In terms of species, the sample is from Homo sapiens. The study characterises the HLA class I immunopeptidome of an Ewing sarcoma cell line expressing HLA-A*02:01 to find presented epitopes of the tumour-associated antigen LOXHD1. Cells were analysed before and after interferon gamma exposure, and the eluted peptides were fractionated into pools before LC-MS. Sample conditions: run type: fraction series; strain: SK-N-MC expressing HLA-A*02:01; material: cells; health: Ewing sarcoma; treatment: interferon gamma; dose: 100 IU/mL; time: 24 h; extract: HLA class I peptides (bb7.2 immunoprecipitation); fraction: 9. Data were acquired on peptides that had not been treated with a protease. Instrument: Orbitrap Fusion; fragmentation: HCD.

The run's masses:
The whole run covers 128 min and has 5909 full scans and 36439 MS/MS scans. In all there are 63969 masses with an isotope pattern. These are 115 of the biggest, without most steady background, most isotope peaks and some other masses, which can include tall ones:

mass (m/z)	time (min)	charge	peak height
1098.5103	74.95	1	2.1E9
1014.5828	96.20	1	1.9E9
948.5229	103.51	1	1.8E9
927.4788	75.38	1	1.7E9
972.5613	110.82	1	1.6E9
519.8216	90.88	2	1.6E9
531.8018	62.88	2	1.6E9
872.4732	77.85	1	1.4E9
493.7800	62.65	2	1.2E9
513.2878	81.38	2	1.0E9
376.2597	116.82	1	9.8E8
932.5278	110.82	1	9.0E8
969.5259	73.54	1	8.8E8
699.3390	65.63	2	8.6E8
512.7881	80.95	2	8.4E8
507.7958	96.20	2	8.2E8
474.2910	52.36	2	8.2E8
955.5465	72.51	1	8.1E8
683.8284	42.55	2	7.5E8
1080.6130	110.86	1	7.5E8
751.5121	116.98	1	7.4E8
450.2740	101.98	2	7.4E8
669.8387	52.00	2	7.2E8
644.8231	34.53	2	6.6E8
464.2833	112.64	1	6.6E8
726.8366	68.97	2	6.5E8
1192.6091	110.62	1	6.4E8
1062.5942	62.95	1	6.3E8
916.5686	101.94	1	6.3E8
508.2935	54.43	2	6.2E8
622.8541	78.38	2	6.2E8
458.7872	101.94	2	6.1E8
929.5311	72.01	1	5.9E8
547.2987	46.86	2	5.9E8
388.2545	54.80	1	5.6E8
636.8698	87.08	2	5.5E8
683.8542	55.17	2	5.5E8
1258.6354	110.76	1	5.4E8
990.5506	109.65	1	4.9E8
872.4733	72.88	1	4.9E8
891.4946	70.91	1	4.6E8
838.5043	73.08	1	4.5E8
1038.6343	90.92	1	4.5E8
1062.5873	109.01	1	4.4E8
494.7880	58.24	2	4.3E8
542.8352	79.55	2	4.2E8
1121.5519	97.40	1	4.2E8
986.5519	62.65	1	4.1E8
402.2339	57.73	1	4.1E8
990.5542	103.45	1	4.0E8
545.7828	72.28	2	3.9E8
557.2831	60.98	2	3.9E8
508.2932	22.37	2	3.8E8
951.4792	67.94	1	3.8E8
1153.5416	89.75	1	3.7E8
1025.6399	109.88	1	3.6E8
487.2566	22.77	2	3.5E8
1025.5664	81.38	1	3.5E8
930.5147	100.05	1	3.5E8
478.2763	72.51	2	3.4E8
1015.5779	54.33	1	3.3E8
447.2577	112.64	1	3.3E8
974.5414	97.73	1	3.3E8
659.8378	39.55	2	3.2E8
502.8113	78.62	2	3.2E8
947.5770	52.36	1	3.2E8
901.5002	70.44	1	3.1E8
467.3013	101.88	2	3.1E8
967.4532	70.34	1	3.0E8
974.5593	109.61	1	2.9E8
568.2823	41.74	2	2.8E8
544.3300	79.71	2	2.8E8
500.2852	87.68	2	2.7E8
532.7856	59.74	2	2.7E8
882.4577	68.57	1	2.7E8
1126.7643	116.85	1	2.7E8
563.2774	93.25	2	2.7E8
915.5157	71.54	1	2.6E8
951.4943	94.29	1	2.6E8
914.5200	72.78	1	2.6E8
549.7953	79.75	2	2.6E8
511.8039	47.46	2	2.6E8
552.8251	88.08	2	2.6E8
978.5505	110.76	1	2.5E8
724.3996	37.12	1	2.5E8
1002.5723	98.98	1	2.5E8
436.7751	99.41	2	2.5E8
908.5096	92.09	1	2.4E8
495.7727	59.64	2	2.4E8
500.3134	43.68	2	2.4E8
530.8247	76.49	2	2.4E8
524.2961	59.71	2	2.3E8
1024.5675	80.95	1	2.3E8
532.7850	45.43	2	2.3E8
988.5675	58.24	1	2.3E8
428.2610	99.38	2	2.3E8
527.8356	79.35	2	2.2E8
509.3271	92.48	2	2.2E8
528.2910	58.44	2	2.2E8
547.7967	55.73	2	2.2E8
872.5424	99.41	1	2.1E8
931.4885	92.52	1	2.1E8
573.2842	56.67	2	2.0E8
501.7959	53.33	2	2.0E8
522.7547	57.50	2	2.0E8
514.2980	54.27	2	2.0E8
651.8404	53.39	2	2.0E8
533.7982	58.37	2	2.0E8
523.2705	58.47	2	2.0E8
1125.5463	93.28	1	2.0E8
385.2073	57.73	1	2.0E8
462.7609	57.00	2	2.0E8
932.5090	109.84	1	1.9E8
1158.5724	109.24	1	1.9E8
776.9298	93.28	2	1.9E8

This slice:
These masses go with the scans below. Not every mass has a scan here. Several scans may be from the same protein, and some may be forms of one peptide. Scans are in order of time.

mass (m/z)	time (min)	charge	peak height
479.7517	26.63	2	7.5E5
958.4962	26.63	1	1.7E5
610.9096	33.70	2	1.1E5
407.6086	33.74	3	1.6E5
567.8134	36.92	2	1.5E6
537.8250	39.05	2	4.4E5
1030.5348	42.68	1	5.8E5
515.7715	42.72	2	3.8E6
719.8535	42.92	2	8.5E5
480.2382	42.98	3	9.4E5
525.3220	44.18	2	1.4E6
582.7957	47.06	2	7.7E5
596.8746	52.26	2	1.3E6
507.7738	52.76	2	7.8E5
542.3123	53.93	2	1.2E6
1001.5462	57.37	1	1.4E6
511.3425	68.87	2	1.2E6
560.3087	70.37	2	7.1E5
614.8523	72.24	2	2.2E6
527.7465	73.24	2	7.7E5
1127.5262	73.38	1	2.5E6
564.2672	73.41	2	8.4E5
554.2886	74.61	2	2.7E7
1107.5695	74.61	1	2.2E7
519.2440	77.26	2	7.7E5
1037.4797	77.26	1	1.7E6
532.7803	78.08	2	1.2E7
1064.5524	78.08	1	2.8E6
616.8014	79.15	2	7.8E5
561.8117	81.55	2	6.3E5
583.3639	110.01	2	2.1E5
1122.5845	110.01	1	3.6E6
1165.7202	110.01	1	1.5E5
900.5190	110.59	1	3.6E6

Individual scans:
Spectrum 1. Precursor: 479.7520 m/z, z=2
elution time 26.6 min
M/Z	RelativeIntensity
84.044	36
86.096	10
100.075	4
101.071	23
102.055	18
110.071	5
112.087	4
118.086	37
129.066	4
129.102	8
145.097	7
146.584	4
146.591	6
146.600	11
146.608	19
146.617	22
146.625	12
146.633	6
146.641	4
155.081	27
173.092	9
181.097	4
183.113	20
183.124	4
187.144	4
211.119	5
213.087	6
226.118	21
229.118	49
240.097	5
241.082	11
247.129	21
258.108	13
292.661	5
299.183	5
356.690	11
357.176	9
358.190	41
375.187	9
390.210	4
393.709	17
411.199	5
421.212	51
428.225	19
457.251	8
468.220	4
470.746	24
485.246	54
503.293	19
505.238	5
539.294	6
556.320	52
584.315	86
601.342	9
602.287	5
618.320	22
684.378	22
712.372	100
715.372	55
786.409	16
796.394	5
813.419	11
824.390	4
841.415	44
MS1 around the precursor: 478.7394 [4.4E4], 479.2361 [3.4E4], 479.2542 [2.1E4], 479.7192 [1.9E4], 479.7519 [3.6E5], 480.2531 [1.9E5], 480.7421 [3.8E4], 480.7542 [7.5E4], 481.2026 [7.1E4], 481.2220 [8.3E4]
Proposed peptide: RAAEGVQEV
Reliability: confident, 99%
Other contenders: n/a
Peak identities: 84.044 E-H2O immonium, 100.075 y_1-H2O, 101.071 Q immonium, 102.055 E immonium, 112.087 R-NH3 immonium, 118.086 y_1, 211.119 b_2-NH3, 229.118 y_2-H2O, 240.097 QE-H2O internal, 247.129 y_2, 258.108 QE internal, 292.661 b_6++, 299.183 b_3, 356.690 b_7++, 357.176 y_3-H2O, 375.187 y_3, 411.199 b_4-NH3, 421.212 b_8++, 428.225 b_4, 457.251 a_5, 468.220 b_5-NH3, 470.746 precursor-H2O++, 485.246 b_5, 556.320 a_6, 584.315 b_6, 684.378 a_7, 712.372 b_7, 813.419 a_8, 824.390 b_8-NH3, 841.415 b_8

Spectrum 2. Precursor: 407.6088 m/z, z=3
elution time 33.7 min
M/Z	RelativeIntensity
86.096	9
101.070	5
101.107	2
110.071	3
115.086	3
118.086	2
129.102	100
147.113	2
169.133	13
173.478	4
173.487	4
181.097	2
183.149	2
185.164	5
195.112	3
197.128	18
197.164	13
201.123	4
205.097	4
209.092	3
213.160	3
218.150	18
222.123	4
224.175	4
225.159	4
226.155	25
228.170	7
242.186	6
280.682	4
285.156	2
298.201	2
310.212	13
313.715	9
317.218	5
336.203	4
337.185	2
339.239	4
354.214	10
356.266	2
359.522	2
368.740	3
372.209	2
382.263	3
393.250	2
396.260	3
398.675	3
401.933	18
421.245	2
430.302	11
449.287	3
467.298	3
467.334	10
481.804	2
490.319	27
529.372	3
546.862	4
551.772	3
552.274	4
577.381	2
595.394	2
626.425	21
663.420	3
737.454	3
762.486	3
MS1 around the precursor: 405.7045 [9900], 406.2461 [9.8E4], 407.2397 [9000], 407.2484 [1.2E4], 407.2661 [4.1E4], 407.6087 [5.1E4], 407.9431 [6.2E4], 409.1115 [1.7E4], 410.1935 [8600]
Proposed peptide: KLPKQPVIVKA
Reliability: confident, 99%
Other contenders: n/a
Peak identities: 86.096 L/I immonium, 101.070 Q immonium, 101.107 a_1, 201.123 y_2-NH3, 218.150 y_2, 224.175 b_2-H2O, 225.159 b_2-NH3, 242.186 b_2, 298.201 b_5++, 310.212 PVI internal, 313.715 y_6++, 317.218 y_3, 339.239 b_3, 354.214 PKQ internal, 396.260 b_7++, 401.933 precursor-NH3+++, 430.302 y_4, 467.298 LPKQ internal, 467.334 b_4, 481.804 y_9-NH3++, 490.319 y_9++, 529.372 y_5, 546.862 y_10++, 577.381 b_5-H2O, 595.394 b_5, 626.425 y_6, 663.420 PKQPVI internal, 737.454 y_7-NH3

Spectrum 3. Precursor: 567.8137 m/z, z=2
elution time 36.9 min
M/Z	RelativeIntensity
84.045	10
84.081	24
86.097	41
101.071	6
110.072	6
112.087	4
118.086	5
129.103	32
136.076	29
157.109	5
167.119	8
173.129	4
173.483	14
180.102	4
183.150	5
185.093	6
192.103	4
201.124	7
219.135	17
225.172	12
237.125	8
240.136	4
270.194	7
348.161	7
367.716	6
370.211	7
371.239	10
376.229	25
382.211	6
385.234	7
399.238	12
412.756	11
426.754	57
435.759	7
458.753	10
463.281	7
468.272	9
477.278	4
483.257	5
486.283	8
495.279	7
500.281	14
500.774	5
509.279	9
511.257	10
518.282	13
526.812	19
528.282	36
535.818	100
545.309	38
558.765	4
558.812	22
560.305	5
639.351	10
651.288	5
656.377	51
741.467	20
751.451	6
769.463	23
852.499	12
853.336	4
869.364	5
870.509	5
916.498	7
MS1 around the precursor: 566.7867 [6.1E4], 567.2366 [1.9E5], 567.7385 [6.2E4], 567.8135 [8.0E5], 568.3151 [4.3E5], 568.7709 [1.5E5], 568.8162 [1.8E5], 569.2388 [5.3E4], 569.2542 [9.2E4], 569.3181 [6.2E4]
Proposed peptide: RLEEKLM[Oxidation]TV
Reliability: confident, 99%
Other contenders: n/a
Peak identities: 84.045 E-H2O immonium, 84.081 K-NH3 immonium, 86.097 L/I immonium, 112.087 R-NH3 immonium, 118.086 y_1, 201.124 y_2-H2O, 219.135 y_2, 270.194 b_2, 348.161 y_3-H2O, 371.239 a_3, 376.229 b_6-H2O++, 382.211 b_3-NH3, 385.234 b_6++, 399.238 b_3, 458.753 b_7++, 509.279 b_8++, 511.257 b_4-NH3, 528.282 b_4, 535.818 precursor-CH4SO++, 558.812 precursor-H2O++, 639.351 b_5-NH3, 656.377 b_5, 741.467 a_6, 751.451 b_6-H2O, 769.463 b_6, 852.499 b_7-CH4SO, 916.498 b_7

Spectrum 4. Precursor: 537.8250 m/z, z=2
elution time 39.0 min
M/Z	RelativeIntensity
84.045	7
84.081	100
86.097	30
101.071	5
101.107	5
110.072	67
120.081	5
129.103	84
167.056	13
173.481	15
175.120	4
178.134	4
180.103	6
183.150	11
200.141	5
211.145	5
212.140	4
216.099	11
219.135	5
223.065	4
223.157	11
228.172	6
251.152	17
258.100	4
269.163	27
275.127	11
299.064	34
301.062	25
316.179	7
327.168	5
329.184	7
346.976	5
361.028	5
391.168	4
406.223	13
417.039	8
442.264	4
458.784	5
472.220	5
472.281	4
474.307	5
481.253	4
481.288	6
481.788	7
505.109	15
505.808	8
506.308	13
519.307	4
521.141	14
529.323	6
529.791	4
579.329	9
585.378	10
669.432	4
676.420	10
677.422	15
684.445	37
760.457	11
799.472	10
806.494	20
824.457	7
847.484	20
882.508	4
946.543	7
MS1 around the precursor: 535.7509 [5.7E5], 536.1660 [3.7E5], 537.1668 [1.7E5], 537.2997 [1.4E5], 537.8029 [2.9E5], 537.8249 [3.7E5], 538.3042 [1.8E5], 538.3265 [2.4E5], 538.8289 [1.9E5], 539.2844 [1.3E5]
Proposed peptide: KVSQLIHHL
Reliability: confident, 99%
Other contenders: n/a
Peak identities: 84.045 Q-NH3 immonium, 84.081 K-NH3 immonium, 86.097 L/I immonium, 101.071 Q immonium, 101.107 a_1, 110.072 H immonium, 211.145 b_2-NH3, 228.172 b_2, 251.152 y_2-H2O, 269.163 y_2, 329.184 SQL internal, 406.223 y_3, 472.281 b_8++, 519.307 y_4, 669.432 b_6, 760.457 y_6, 806.494 b_7, 847.484 y_7

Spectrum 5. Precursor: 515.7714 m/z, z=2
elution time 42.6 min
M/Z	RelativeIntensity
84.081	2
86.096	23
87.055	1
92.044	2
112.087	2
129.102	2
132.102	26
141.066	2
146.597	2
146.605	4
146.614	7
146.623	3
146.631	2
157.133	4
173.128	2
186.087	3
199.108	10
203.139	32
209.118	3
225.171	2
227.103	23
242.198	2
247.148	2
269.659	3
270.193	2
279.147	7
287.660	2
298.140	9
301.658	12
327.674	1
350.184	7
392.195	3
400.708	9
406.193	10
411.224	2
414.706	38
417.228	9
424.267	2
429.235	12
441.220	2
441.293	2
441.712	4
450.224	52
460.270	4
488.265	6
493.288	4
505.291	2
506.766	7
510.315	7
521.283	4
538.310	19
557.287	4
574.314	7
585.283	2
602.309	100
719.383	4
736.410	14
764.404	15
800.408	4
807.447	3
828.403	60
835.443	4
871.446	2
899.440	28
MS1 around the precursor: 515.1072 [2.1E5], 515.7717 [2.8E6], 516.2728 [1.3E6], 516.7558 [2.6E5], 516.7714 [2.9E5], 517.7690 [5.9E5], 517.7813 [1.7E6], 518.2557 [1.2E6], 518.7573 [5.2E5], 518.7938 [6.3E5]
Proposed peptide: RLM[Oxidation]ANPEAL
Reliability: confident, 99%
Other contenders: n/a
Peak identities: 86.096 L/I immonium, 87.055 N immonium, 112.087 R-NH3 immonium, 132.102 y_1, 186.087 AN internal, 199.108 PE-CO internal, 203.139 y_2, 227.103 PE internal, 242.198 a_2, 270.193 b_2, 298.140 PEA internal, 301.658 b_5++, 350.184 b_6++, 406.193 b_7-NH3++, 411.224 y_4-H2O, 414.706 b_7++, 417.228 b_3, 424.267 b_4-CH4SO, 429.235 y_4, 441.220 b_8-H2O++, 441.712 b_8-NH3++, 450.224 b_8++, 460.270 a_4, 488.265 b_4, 506.766 precursor-H2O++, 538.310 b_5-CH4SO, 574.314 a_5, 585.283 b_5-NH3, 602.309 b_5, 764.404 b_7-CH4SO, 800.408 a_7, 828.403 b_7, 835.443 b_8-CH4SO, 871.446 a_8, 899.440 b_8

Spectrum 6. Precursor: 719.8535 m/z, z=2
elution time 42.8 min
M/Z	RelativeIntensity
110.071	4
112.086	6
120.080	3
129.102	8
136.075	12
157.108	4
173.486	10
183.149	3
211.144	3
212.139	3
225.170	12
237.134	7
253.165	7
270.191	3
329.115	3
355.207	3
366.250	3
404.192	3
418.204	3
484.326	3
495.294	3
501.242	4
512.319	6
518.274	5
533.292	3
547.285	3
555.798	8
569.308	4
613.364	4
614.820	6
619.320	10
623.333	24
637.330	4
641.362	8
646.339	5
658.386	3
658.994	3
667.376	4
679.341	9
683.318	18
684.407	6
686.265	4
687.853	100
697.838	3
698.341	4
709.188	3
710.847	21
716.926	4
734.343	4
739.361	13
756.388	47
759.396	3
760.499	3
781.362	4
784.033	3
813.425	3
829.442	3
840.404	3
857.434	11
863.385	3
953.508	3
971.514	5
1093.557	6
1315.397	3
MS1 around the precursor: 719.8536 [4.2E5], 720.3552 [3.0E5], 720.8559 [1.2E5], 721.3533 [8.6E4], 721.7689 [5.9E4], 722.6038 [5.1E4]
Proposed peptide: RLLEEDTPRYM[Oxidation]
Reliability: confident, 99%
Other contenders: n/a
Peak identities: 112.086 R-NH3 immonium, 136.075 Y immonium, 253.165 b_2-NH3, 270.191 b_2, 329.115 y_2, 355.207 TPR internal, 366.250 b_3-NH3, 484.326 a_4, 495.294 b_4-NH3, 512.319 b_4, 518.274 y_4-CH4SO, 547.285 b_9-NH3++, 555.798 b_9++, 613.364 a_5, 619.320 y_5-CH4SO, 637.330 b_10++, 641.362 b_5, 683.318 y_5, 687.853 precursor-CH4SO++, 710.847 precursor-H2O++, 734.343 y_6-CH4SO, 739.361 b_6-NH3, 756.388 b_6, 829.442 a_7, 840.404 b_7-NH3, 857.434 b_7, 863.385 y_7-CH4SO, 1093.557 b_9-NH3

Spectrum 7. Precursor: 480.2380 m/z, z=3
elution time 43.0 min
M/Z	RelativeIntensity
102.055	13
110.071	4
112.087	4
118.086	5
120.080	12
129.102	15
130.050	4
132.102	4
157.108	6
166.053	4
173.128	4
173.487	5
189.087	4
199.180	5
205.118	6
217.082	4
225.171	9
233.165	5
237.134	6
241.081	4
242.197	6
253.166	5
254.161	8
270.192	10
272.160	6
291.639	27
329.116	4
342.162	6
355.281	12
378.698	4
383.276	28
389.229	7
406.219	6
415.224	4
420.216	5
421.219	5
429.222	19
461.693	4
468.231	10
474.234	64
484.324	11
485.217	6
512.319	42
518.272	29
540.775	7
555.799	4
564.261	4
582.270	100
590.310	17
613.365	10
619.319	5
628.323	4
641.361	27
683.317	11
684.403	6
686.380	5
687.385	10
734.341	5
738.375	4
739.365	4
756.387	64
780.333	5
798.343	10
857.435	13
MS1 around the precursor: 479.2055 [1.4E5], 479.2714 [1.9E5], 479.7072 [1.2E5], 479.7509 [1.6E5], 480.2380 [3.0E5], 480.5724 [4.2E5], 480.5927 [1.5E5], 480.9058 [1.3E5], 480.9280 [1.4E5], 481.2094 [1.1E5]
The same neutral mass as scan 6, in a different charge state and at about the same time. Recurring here: scan 6's b_2, b_4, b_5, b_6, b_7, b_9++, y_2 and y_5.
Proposed peptide: RLLEEDTPRYM[Oxidation]
Reliability: confident, 99%
Other contenders: n/a
Peak identities: 102.055 E immonium, 112.087 R-NH3 immonium, 166.053 y_1, 189.087 DT-CO internal, 217.082 DT internal, 242.197 a_2, 253.166 b_2-NH3, 254.161 PR internal, 270.192 b_2, 291.639 y_4++, 329.116 y_2, 342.162 y_5++, 355.281 a_3, 378.698 b_6++, 383.276 b_3, 420.216 b_7-H2O++, 421.219 y_3-CH4SO, 429.222 b_7++, 474.234 precursor-H2O+++, 484.324 a_4, 485.217 y_3, 512.319 b_4, 518.272 y_4-CH4SO, 555.799 b_9++, 564.261 y_4-H2O, 582.270 y_4, 613.365 a_5, 619.319 y_5-CH4SO, 628.323 b_10-H2O++, 641.361 b_5, 683.317 y_5, 734.341 y_6-CH4SO, 738.375 b_6-H2O, 739.365 b_6-NH3, 756.387 b_6, 780.333 y_6-H2O, 798.343 y_6, 857.435 b_7

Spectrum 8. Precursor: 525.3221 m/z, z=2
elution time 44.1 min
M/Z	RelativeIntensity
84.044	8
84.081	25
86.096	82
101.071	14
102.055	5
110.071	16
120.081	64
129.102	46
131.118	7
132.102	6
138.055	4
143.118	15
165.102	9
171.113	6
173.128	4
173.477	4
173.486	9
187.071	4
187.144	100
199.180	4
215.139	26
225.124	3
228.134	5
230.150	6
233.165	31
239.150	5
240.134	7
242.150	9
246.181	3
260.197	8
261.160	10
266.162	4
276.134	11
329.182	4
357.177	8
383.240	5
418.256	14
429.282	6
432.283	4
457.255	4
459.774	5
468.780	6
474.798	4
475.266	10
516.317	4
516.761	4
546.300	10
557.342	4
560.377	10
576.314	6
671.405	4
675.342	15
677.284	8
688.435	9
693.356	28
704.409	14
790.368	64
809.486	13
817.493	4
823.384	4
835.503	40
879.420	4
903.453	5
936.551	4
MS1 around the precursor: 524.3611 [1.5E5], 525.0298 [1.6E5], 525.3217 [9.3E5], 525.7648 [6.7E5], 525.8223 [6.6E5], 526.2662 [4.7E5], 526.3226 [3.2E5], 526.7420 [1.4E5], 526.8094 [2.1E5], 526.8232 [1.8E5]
Proposed peptide: TLFQKATKI
Reliability: confident, 99%
Other contenders: n/a
Peak identities: 84.044 Q-NH3 immonium, 84.081 K-NH3 immonium, 86.096 L/I immonium, 101.071 Q immonium, 120.081 F immonium, 132.102 y_1, 187.144 a_2, 215.139 b_2, 230.150 TK internal, 233.165 LF-CO internal, 260.197 y_2, 261.160 LF internal, 276.134 FQ internal, 418.256 y_7++, 429.282 KATK internal, 432.283 y_4, 459.774 b_8++, 474.798 y_8++, 475.266 FQKA internal, 516.317 precursor-H2O++, 560.377 y_5, 671.405 y_6-NH3, 688.435 y_6, 817.493 y_7-H2O, 835.503 y_7

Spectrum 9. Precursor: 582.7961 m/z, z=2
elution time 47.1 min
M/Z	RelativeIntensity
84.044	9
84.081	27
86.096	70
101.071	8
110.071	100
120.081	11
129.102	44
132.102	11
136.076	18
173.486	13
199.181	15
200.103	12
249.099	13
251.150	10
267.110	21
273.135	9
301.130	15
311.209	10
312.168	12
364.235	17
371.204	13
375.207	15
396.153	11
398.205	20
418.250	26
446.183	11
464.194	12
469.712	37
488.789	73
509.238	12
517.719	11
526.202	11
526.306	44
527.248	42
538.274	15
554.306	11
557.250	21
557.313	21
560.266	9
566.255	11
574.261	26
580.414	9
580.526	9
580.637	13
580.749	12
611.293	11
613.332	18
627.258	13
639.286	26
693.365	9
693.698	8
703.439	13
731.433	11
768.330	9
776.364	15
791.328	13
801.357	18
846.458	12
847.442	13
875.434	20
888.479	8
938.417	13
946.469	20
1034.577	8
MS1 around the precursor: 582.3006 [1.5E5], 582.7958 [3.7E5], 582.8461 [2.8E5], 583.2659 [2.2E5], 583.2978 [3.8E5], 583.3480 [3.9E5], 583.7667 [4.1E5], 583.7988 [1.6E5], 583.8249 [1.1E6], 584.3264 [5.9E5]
Proposed peptide: ILHYYYHGV
Reliability: fairly confident, 85%
Other contenders: n/a
Peak identities: 86.096 L/I immonium, 110.071 H immonium, 136.076 Y immonium, 199.181 a_2, 312.168 y_3, 364.235 b_3, 464.194 HYY internal, 469.712 y_7++, 627.258 HYYY internal, 801.357 y_6, 938.417 y_7

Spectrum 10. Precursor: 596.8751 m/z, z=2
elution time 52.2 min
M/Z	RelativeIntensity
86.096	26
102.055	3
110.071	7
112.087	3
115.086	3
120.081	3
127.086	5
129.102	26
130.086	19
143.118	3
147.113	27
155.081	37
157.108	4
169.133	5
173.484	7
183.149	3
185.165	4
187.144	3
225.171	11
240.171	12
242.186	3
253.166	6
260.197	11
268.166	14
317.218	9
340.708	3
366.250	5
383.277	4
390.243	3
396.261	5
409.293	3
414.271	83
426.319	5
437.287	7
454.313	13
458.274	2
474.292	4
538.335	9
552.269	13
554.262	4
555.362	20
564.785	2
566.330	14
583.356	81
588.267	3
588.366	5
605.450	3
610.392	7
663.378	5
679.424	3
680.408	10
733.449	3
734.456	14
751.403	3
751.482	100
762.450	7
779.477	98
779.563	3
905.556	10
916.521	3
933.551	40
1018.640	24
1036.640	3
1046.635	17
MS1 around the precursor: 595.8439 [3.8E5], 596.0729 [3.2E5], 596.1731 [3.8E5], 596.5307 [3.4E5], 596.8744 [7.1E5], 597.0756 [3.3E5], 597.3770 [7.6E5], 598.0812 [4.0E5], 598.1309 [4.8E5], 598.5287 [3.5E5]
Proposed peptide: RLLAEPVPGIK
Reliability: confident, 99%
Other contenders: n/a
Peak identities: 86.096 L/I immonium, 102.055 E immonium, 112.087 R-NH3 immonium, 127.086 PG-CO internal, 129.102 y_1-H2O, 130.086 y_1-NH3, 147.113 y_1, 155.081 PG internal, 242.186 y_2-H2O, 253.166 b_2-NH3, 260.197 y_2, 268.166 PGI internal, 317.218 y_3, 340.708 b_6++, 366.250 b_3-NH3, 383.277 b_3, 390.243 b_7++, 396.261 y_4-H2O, 414.271 y_4, 426.319 a_4, 437.287 b_4-NH3, 454.313 b_4, 458.274 b_9-H2O++, 555.362 a_5, 566.330 b_5-NH3, 583.356 b_5, 588.366 precursor-NH3++, 610.392 y_6, 663.378 b_6-NH3, 680.408 b_6, 751.482 a_7, 762.450 b_7-NH3, 779.477 b_7, 905.556 a_9, 916.521 b_9-NH3, 933.551 b_9, 1018.640 a_10, 1036.640 y_10, 1046.635 b_10

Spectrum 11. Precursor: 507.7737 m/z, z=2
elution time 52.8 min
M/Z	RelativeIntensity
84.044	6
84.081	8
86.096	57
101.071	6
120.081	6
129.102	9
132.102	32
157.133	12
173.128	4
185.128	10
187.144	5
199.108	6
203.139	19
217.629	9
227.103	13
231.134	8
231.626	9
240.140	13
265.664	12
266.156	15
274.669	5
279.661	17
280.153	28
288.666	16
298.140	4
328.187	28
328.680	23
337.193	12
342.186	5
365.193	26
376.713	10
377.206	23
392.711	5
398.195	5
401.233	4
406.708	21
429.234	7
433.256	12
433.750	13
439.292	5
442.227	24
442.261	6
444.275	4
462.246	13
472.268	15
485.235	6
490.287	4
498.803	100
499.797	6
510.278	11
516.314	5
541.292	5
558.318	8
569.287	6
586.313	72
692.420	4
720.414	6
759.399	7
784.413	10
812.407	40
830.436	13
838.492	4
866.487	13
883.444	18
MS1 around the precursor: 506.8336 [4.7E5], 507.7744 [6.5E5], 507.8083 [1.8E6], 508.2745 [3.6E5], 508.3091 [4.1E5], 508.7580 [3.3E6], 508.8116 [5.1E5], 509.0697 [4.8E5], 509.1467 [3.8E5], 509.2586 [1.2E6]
Against scan 5, this peptide measures about 16.00 Da lighter. Shared peaks include that scan's y_1, y_2 and y_4. Shifted by that mass, divided by the ion's charge: scan 5's b_3 to 401.233, b_4 to 472.268, b_5 to 586.313, b_6++ to 342.186, b_7 to 812.407.
Proposed peptide: RLMANPEAL
Reliability: confident, 99%
Other contenders: n/a
Peak identities: 84.044 E-H2O immonium, 86.096 L/I immonium, 132.102 y_1, 185.128 y_2-H2O, 203.139 y_2, 298.140 PEA internal, 342.186 b_6++, 398.195 b_7-NH3++, 401.233 b_3, 406.708 b_7++, 429.234 y_4, 442.227 b_8++, 444.275 a_4, 472.268 b_4, 558.318 a_5, 569.287 b_5-NH3, 586.313 b_5, 784.413 a_7, 812.407 b_7, 883.444 b_8

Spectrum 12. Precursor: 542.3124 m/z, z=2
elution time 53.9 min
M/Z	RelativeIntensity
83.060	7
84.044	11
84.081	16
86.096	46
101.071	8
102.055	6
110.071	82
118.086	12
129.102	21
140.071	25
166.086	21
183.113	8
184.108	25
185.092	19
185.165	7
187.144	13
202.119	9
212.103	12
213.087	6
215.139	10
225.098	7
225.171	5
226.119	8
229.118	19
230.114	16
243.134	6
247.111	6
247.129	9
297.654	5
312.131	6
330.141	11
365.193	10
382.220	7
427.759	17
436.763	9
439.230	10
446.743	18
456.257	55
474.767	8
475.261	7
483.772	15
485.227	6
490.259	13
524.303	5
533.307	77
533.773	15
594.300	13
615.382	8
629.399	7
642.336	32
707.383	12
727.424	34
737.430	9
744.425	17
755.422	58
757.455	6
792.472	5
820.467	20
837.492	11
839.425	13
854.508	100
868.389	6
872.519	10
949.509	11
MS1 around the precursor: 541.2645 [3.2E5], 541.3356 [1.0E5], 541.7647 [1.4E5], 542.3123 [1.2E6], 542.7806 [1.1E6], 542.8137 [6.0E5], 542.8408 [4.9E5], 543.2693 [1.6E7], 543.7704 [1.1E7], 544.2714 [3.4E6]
Proposed peptide: QTPQRLLEV
Reliability: confident, 99%
Other contenders: n/a
Peak identities: 84.044 E-H2O immonium, 86.096 L/I immonium, 101.071 a_1, 102.055 E immonium, 118.086 y_1, 202.119 a_2, 212.103 b_2-H2O, 213.087 b_2-NH3, 215.139 LE-CO internal, 226.119 PQ internal, 229.118 y_2-H2O, 230.114 b_2, 243.134 LE internal, 247.129 y_2, 297.654 b_5-NH3++, 382.220 PQR internal, 427.759 y_7++, 474.767 b_8-H2O++, 475.261 b_8-NH3++, 483.772 b_8++, 533.307 precursor-H2O++, 594.300 b_5-NH3, 629.399 y_5, 707.383 b_6-NH3, 737.430 PQRLLE internal, 757.455 y_6, 820.467 b_7-NH3, 837.492 b_7, 854.508 y_7, 949.509 b_8-NH3

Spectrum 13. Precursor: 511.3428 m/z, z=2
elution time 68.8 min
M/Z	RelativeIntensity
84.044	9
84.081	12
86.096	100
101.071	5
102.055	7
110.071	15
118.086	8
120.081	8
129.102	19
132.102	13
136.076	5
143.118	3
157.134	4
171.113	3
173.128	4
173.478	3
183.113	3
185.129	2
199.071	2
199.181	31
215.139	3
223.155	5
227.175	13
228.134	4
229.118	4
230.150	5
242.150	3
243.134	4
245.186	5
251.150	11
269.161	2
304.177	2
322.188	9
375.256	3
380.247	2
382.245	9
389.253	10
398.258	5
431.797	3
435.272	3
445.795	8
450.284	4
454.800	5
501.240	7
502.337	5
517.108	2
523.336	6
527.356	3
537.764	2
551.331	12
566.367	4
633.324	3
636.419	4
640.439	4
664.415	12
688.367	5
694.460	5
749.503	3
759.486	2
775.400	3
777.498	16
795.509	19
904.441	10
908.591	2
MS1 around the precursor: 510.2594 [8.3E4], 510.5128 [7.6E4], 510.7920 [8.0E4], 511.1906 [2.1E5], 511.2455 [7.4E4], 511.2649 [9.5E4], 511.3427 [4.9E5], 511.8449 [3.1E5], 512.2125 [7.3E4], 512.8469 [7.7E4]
Proposed peptide: LLTKALHLL
Reliability: confident, 99%
Other contenders: n/a
Peak identities: 84.081 K-NH3 immonium, 86.096 L/I immonium, 110.071 H immonium, 132.102 y_1, 157.134 AL-CO internal, 185.129 AL internal, 199.181 a_2, 215.139 LT internal, 223.155 LH-CO internal, 227.175 b_2, 230.150 TK internal, 245.186 y_2, 251.150 LH internal, 322.188 ALH internal, 380.247 b_7-H2O++, 382.245 y_3, 389.253 b_7++, 398.258 y_7++, 435.272 ALHL internal, 445.795 b_8++, 450.284 KALH internal, 454.800 y_8++, 502.337 precursor-H2O++, 527.356 b_5, 566.367 y_5, 640.439 b_6, 694.460 y_6, 749.503 a_7, 759.486 b_7-H2O, 777.498 b_7, 795.509 y_7, 908.591 y_8

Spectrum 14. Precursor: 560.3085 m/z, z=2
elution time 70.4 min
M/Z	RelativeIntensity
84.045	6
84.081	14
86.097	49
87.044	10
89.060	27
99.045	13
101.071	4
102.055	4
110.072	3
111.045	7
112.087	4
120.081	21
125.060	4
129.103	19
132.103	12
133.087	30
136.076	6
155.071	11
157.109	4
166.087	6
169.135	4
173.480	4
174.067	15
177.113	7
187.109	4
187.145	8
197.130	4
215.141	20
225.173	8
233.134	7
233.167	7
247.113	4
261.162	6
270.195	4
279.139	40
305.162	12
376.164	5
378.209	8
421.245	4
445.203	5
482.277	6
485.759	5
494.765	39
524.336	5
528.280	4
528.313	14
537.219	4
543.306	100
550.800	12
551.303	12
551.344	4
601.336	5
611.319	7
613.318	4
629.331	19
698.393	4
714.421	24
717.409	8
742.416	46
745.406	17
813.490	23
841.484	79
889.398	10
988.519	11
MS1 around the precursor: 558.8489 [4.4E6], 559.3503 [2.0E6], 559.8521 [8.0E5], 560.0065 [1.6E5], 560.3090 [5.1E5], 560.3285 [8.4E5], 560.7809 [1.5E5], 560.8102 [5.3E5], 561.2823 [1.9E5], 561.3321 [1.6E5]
Proposed peptide: RLEETLVM[Oxidation]L
Reliability: confident, 99%
Other contenders: n/a
Peak identities: 84.045 E-H2O immonium, 86.097 L/I immonium, 102.055 E immonium, 112.087 R-NH3 immonium, 132.103 y_1, 215.141 y_2-CH4SO, 270.195 b_2, 279.139 y_2, 378.209 y_3, 421.245 b_7++, 485.759 b_8-H2O++, 494.765 b_8++, 528.280 b_4, 528.313 precursor-CH4SO++, 551.303 precursor-H2O++, 601.336 a_5, 611.319 b_5-H2O, 629.331 b_5, 714.421 a_6, 742.416 b_6, 813.490 a_7, 841.484 b_7, 988.519 b_8

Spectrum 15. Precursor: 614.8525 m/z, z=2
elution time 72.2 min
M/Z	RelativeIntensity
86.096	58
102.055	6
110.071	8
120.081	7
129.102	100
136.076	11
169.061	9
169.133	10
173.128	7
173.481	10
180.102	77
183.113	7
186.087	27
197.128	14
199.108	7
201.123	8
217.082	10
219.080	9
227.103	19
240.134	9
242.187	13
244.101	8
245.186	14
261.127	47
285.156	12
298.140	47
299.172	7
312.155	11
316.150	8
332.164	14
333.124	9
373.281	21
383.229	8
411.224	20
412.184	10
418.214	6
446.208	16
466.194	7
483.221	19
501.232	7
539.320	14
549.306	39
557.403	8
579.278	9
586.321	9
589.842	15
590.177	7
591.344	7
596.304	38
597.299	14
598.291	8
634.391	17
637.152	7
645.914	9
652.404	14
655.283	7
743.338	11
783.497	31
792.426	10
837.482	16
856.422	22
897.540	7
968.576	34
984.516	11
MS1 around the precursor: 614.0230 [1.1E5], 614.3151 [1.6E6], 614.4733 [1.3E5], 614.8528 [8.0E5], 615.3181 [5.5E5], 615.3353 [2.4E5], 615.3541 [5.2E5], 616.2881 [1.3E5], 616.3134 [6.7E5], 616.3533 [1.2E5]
Proposed peptide: LM[Oxidation]ANPEALKIL
Reliability: confident, 99%
Other contenders: n/a
Peak identities: 86.096 L/I immonium, 102.055 E immonium, 197.128 b_2-CH4SO, 245.186 y_2, 261.127 b_2, 298.140 PEA internal, 332.164 b_3, 333.124 M[Oxidation]AN internal, 373.281 y_3, 411.224 PEAL internal, 412.184 ANPE internal, 418.214 a_4, 446.208 b_4, 539.320 PEALK internal, 549.306 b_10++, 557.403 y_5, 652.404 PEALKI internal, 743.338 b_7, 783.497 y_7, 792.426 b_8-CH4SO, 856.422 b_8, 897.540 y_8, 968.576 y_9, 984.516 b_9

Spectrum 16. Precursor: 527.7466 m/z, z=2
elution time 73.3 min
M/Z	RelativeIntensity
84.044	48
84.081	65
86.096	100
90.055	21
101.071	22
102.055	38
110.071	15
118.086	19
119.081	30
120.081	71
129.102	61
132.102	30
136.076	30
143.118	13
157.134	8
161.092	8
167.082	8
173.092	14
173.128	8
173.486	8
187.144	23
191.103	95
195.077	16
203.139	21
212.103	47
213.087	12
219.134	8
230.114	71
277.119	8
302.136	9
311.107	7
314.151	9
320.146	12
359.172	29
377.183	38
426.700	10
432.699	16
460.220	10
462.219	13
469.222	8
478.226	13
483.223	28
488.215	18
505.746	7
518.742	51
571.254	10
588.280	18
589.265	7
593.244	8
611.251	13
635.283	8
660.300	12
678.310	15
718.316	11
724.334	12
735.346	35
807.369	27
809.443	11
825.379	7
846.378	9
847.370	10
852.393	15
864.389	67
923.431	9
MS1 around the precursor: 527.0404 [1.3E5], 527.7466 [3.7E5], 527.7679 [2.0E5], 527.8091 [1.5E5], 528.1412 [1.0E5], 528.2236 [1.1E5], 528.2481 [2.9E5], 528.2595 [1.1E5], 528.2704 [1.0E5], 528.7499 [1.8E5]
Proposed peptide: TQFPNFETA
Reliability: confident, 99%
Other contenders: n/a
Peak identities: 84.044 E-H2O immonium, 90.055 y_1, 101.071 Q immonium, 102.055 E immonium, 120.081 F immonium, 173.092 y_2-H2O, 191.103 y_2, 212.103 b_2-H2O, 213.087 b_2-NH3, 230.114 b_2, 277.119 FE internal, 302.136 y_3-H2O, 320.146 y_3, 359.172 b_3-H2O, 377.183 b_3, 488.215 PNFE internal, 518.742 precursor-H2O++, 571.254 b_5-NH3, 588.280 b_5, 589.265 PNFET internal, 660.300 y_6-H2O, 678.310 y_6, 718.316 b_6-NH3, 735.346 b_6, 807.369 y_7-H2O, 825.379 y_7, 846.378 b_7-H2O, 847.370 b_7-NH3, 864.389 b_7

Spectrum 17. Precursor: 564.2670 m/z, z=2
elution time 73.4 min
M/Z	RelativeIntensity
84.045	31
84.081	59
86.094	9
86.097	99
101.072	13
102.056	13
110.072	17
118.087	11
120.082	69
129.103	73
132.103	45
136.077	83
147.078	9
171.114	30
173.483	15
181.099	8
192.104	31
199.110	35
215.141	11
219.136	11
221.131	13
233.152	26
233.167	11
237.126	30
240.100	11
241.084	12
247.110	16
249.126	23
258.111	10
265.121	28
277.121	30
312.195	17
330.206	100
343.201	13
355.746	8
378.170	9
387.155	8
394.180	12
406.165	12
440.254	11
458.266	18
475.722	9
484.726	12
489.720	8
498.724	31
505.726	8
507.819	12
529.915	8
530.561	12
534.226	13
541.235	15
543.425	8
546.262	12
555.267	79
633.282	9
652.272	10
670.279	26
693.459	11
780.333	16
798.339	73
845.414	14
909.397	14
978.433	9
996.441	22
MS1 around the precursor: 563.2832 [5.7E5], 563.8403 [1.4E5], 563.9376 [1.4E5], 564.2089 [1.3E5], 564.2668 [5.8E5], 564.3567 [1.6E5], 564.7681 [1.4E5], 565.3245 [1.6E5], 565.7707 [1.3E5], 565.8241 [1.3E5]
Proposed peptide: YTFEEQPTL
Reliability: confident, 99%
Other contenders: n/a
Peak identities: 84.045 E-H2O immonium, 86.097 L/I immonium, 101.072 Q immonium, 102.056 E immonium, 120.082 F immonium, 132.103 y_1, 136.077 Y immonium, 171.114 PT-CO internal, 181.099 PT-H2O internal, 199.110 PT internal, 215.141 y_2-H2O, 221.131 TF-CO internal, 233.152 y_2, 237.126 a_2, 240.100 EQ-H2O internal, 247.110 b_2-H2O, 249.126 TF internal, 258.111 EQ internal, 265.121 b_2, 277.121 FE internal, 312.195 y_3-H2O, 330.206 y_3, 378.170 TFE internal, 387.155 EEQ internal, 394.180 b_3-H2O, 406.165 FEE internal, 440.254 y_4-H2O, 458.266 y_4, 534.226 FEEQ internal, 541.235 b_4, 555.267 precursor-H2O++, 652.272 b_5-H2O, 670.279 b_5, 780.333 b_6-H2O, 798.339 b_6, 845.414 y_7-H2O, 978.433 b_8-H2O, 996.441 b_8

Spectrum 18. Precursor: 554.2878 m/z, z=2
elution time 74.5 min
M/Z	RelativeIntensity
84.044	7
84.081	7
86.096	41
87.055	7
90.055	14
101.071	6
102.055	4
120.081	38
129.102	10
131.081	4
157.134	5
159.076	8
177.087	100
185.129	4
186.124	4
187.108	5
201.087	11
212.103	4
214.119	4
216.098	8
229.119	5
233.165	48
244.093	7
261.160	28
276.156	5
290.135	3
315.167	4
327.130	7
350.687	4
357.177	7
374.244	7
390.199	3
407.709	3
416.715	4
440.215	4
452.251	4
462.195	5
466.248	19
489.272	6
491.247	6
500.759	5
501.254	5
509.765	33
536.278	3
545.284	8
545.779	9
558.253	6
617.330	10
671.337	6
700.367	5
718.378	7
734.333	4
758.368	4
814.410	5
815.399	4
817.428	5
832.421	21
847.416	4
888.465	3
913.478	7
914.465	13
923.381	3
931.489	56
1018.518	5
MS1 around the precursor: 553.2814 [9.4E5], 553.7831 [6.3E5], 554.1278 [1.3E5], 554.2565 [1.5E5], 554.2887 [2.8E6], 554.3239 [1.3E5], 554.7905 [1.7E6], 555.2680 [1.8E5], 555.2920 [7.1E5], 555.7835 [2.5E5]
Proposed peptide: FILDQTNVSA
Reliability: confident, 99%
Other contenders: n/a
Peak identities: 84.044 Q-NH3 immonium, 86.096 L/I immonium, 87.055 N immonium, 90.055 y_1, 101.071 Q immonium, 120.081 F immonium, 159.076 y_2-H2O, 177.087 y_2, 186.124 NV-CO internal, 187.108 VS internal, 214.119 NV internal, 216.098 TN internal, 229.119 LD internal, 233.165 a_2, 244.093 DQ internal, 261.160 b_2, 276.156 y_3, 315.167 TNV internal, 357.177 LDQ internal, 374.244 b_3, 390.199 y_4, 489.272 b_4, 491.247 y_5, 545.284 precursor-H2O++, 545.779 precursor-NH3++, 617.330 b_5, 700.367 b_6-H2O, 718.378 b_6, 734.333 y_7, 814.410 b_7-H2O, 815.399 b_7-NH3, 832.421 b_7, 847.416 y_8, 913.478 b_8-H2O, 914.465 b_8-NH3, 931.489 b_8, 1018.518 b_9

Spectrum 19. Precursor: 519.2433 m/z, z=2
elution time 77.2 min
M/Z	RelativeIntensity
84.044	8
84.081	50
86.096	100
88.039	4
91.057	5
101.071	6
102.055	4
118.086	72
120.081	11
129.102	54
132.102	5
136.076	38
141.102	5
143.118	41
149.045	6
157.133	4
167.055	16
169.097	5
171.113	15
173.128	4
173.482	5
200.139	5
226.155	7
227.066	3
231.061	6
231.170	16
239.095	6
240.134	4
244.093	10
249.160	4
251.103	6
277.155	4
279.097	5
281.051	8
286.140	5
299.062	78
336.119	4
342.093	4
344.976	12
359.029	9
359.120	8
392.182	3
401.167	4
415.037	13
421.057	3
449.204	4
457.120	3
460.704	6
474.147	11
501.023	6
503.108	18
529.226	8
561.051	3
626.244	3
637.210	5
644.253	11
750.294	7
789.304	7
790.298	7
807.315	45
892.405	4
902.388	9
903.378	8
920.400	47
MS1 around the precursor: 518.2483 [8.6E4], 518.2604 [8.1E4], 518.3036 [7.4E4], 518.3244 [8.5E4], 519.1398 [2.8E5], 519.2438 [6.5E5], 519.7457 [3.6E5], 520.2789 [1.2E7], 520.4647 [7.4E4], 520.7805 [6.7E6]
Proposed peptide: GIDDQDYLV
Reliability: confident, 99%
Other contenders: n/a
Peak identities: 84.044 Q-NH3 immonium, 86.096 L/I immonium, 88.039 D immonium, 101.071 Q immonium, 118.086 y_1, 136.076 Y immonium, 143.118 a_2, 171.113 b_2, 231.061 DD internal, 231.170 y_2, 244.093 DQ internal, 249.160 YL-CO internal, 251.103 DY-CO internal, 277.155 YL internal, 279.097 DY internal, 286.140 b_3, 359.120 DDQ internal, 392.182 DYL internal, 401.167 b_4, 474.147 DDQD internal, 529.226 b_5, 626.244 b_6-H2O, 644.253 b_6, 789.304 b_7-H2O, 807.315 b_7, 892.405 a_8, 902.388 b_8-H2O, 903.378 b_8-NH3, 920.400 b_8

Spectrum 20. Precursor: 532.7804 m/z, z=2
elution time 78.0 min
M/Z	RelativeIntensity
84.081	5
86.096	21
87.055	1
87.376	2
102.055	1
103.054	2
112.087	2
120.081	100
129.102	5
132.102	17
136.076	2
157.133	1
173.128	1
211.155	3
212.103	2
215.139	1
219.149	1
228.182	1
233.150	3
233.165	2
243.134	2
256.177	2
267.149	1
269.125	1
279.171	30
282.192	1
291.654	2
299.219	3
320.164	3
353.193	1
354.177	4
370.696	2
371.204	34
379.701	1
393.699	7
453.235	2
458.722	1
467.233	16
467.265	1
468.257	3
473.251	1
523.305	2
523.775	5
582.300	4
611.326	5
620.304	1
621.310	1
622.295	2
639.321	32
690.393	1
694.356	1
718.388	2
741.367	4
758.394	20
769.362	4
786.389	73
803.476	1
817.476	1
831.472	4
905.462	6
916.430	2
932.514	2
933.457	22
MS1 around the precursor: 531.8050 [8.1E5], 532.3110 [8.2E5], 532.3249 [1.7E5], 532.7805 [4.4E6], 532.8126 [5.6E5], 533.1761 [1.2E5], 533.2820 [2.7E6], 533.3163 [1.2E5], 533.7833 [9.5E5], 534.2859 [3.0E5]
Proposed peptide: RVDPNGFFL
Reliability: confident, 99%
Other contenders: n/a
Peak identities: 86.096 L/I immonium, 87.055 N immonium, 112.087 R-NH3 immonium, 120.081 F immonium, 132.102 y_1, 212.103 PN internal, 228.182 a_2, 256.177 b_2, 269.125 PNG internal, 279.171 y_2, 291.654 b_5++, 320.164 b_6++, 353.193 b_3-H2O, 354.177 b_3-NH3, 371.204 b_3, 393.699 b_7++, 458.722 b_8-NH3++, 467.233 b_8++, 468.257 b_4, 523.775 precursor-H2O++, 582.300 b_5, 611.326 a_6, 621.310 b_6-H2O, 622.295 b_6-NH3, 639.321 b_6, 694.356 y_6, 758.394 a_7, 769.362 b_7-NH3, 786.389 b_7, 905.462 a_8, 916.430 b_8-NH3, 933.457 b_8
Another precursor seems to contribute: FVDRSLLTL/2 at m/z 532.31, with 233.150 y_2, 718.388 b_6, 817.476 y_7, 831.472 b_7, 932.514 b_8

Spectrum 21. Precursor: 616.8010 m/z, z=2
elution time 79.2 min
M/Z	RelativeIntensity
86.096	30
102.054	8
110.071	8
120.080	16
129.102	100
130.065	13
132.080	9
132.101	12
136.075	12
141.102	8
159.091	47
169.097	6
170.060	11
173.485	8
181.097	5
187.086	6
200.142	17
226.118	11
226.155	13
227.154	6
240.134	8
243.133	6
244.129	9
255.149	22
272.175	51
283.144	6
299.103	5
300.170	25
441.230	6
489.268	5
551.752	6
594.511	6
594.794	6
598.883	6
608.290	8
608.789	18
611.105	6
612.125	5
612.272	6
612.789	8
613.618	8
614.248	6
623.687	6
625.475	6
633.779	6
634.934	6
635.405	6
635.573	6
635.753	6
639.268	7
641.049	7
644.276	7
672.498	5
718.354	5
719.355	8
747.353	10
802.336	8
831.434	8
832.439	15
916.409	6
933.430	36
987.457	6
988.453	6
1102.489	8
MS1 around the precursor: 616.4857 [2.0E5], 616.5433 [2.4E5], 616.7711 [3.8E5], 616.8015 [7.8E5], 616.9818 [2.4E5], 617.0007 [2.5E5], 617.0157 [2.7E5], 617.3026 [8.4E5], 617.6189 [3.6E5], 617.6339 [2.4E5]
Proposed peptide: WLWEEDKNL
Reliability: confident, 99%
Other contenders: n/a
Peak identities: 86.096 L/I immonium, 102.054 E immonium, 132.101 y_1, 159.091 W immonium, 272.175 a_2, 300.170 b_2, 489.268 y_4, 608.290 precursor-NH3++, 747.353 y_6, 916.409 y_7-NH3, 933.430 y_7, 987.457 b_7, 988.453 b_7 iso1

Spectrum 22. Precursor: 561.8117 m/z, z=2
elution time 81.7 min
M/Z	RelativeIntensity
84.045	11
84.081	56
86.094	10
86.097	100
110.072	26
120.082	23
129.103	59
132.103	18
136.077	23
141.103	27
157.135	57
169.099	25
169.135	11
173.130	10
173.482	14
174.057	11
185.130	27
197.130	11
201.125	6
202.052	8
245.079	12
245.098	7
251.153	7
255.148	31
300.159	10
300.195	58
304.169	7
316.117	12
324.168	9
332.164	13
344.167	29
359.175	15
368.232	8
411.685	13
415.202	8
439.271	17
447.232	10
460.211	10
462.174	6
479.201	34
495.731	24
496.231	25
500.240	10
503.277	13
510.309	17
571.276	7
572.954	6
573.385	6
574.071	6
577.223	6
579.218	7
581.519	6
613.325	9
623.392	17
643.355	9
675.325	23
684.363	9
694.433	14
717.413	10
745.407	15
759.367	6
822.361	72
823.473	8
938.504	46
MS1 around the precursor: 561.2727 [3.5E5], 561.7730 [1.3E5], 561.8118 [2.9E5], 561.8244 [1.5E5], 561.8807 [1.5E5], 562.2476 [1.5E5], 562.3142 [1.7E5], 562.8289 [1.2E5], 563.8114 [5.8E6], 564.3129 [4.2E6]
Proposed peptide: AIDEALAALHV
Reliability: confident, 99%
Other contenders: n/a
Peak identities: 84.045 E-H2O immonium, 86.097 L/I immonium, 110.072 H immonium, 157.135 a_2, 185.130 b_2, 255.148 y_2, 300.159 b_3, 316.117 DEA internal, 368.232 y_3, 439.271 y_4, 500.240 b_5, 503.277 b_10++, 510.309 y_5, 613.325 b_6, 623.392 y_6, 684.363 b_7, 694.433 y_7, 823.473 y_8, 938.504 y_9

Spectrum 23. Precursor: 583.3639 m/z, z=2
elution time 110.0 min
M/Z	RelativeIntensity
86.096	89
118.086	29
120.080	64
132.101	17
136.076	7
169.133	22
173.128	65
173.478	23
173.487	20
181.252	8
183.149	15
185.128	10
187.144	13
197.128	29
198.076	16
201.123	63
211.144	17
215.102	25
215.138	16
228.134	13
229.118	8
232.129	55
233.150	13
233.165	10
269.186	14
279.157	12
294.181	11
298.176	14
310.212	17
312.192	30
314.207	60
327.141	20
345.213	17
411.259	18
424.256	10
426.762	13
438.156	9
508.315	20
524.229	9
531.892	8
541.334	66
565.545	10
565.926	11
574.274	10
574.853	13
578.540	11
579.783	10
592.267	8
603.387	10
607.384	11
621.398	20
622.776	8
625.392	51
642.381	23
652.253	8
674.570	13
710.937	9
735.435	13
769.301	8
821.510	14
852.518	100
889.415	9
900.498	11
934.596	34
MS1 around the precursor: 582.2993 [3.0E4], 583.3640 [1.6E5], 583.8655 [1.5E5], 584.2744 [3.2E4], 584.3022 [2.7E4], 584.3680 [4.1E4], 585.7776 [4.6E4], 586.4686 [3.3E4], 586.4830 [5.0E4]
Proposed peptide: SLLPLTPVINV
Reliability: confident, 99%
Other contenders: n/a
Peak identities: 86.096 L/I immonium, 118.086 y_1, 169.133 PV-CO internal, 173.128 a_2, 183.149 LP-CO internal, 187.144 LT-CO internal, 197.128 PV internal, 201.123 b_2, 211.144 LP internal, 215.102 y_2-NH3, 215.138 LT internal, 228.134 IN internal, 232.129 y_2, 294.181 PLT-H2O internal, 298.176 TPV internal, 310.212 PVI internal, 312.192 PLT internal, 314.207 b_3, 345.213 y_3, 411.259 b_4, 424.256 PVIN internal, 508.315 PLTPV internal, 541.334 y_5, 574.853 precursor-NH3++, 607.384 b_6-H2O, 621.398 PLTPVI internal, 625.392 b_6, 642.381 y_6, 821.510 b_8, 852.518 y_8, 934.596 b_9

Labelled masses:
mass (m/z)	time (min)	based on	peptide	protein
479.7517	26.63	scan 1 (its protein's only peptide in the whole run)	RAAEGVQEV	SNTA1 (rests on one peptide)
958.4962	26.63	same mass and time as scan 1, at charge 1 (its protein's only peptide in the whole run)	RAAEGVQEV	SNTA1 (rests on one peptide)
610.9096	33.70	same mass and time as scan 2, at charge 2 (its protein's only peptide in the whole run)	KLPKQPVIVKA	RPL27A (rests on one peptide)
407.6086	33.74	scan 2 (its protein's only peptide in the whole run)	KLPKQPVIVKA	RPL27A (rests on one peptide)
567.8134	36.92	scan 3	RLEEKLM[Oxidation]TV	PLCB3
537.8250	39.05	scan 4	KVSQLIHHL	HEATR6
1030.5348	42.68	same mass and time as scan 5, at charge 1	RLM[Oxidation]ANPEAL	GBP1
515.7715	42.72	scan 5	RLM[Oxidation]ANPEAL	GBP1
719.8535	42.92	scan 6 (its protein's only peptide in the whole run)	RLLEEDTPRYM[Oxidation]	SVIL (rests on one peptide)
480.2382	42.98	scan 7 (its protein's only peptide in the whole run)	RLLEEDTPRYM[Oxidation]	SVIL (rests on one peptide)
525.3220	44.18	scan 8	TLFQKATKI	POGZ
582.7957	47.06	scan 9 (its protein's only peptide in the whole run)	ILHYYYHGV	XRN1 (rests on one peptide)
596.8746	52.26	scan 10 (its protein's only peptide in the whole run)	RLLAEPVPGIK	UBE2N (or a close relative) (rests on one peptide)
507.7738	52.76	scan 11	RLMANPEAL	GBP1
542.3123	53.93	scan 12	QTPQRLLEV	RFC3
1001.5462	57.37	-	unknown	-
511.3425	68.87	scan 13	LLTKALHLL	PIAS1
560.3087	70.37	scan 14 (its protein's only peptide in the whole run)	RLEETLVM[Oxidation]L	GXYLT2 (rests on one peptide)
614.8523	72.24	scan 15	LM[Oxidation]ANPEALKIL	GBP1
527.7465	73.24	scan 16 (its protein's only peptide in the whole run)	TQFPNFETA	PHF2 (rests on one peptide)
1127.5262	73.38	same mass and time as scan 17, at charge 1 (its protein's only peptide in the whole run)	YTFEEQPTL	NEDD4 (rests on one peptide)
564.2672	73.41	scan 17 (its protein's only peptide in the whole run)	YTFEEQPTL	NEDD4 (rests on one peptide)
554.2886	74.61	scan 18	FILDQTNVSA	HNRNPU
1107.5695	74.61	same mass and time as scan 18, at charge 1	FILDQTNVSA	HNRNPU
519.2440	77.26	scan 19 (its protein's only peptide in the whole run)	GIDDQDYLV	PIP4K2C (rests on one peptide)
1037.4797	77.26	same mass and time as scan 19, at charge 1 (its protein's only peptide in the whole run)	GIDDQDYLV	PIP4K2C (rests on one peptide)
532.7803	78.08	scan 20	RVDPNGFFL	PLCB3
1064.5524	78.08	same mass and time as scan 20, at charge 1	RVDPNGFFL	PLCB3
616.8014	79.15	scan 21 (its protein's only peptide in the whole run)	WLWEEDKNL	TERF1 (rests on one peptide)
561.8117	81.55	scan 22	AIDEALAALHV	SLC39A1
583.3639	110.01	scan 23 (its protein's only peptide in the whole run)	SLLPLTPVINV	STOX1 (rests on one peptide)
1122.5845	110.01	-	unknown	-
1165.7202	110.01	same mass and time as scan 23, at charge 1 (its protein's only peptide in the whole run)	SLLPLTPVINV	STOX1 (rests on one peptide)
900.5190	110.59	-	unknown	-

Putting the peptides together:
- Scans 3 and 20: 2 peptides of 1-phosphatidylinositol 4,5-bisphosphate phosphodiesterase beta-3 (PLCB3, Q01970). These scans cover residues 44-52 and 98-106 of its 1234 residues.
- Scans 5, 11 and 15: 2 peptides of Guanylate-binding protein 1 (GBP1, P32455). These scans cover residues 20-31 of its 592 residues.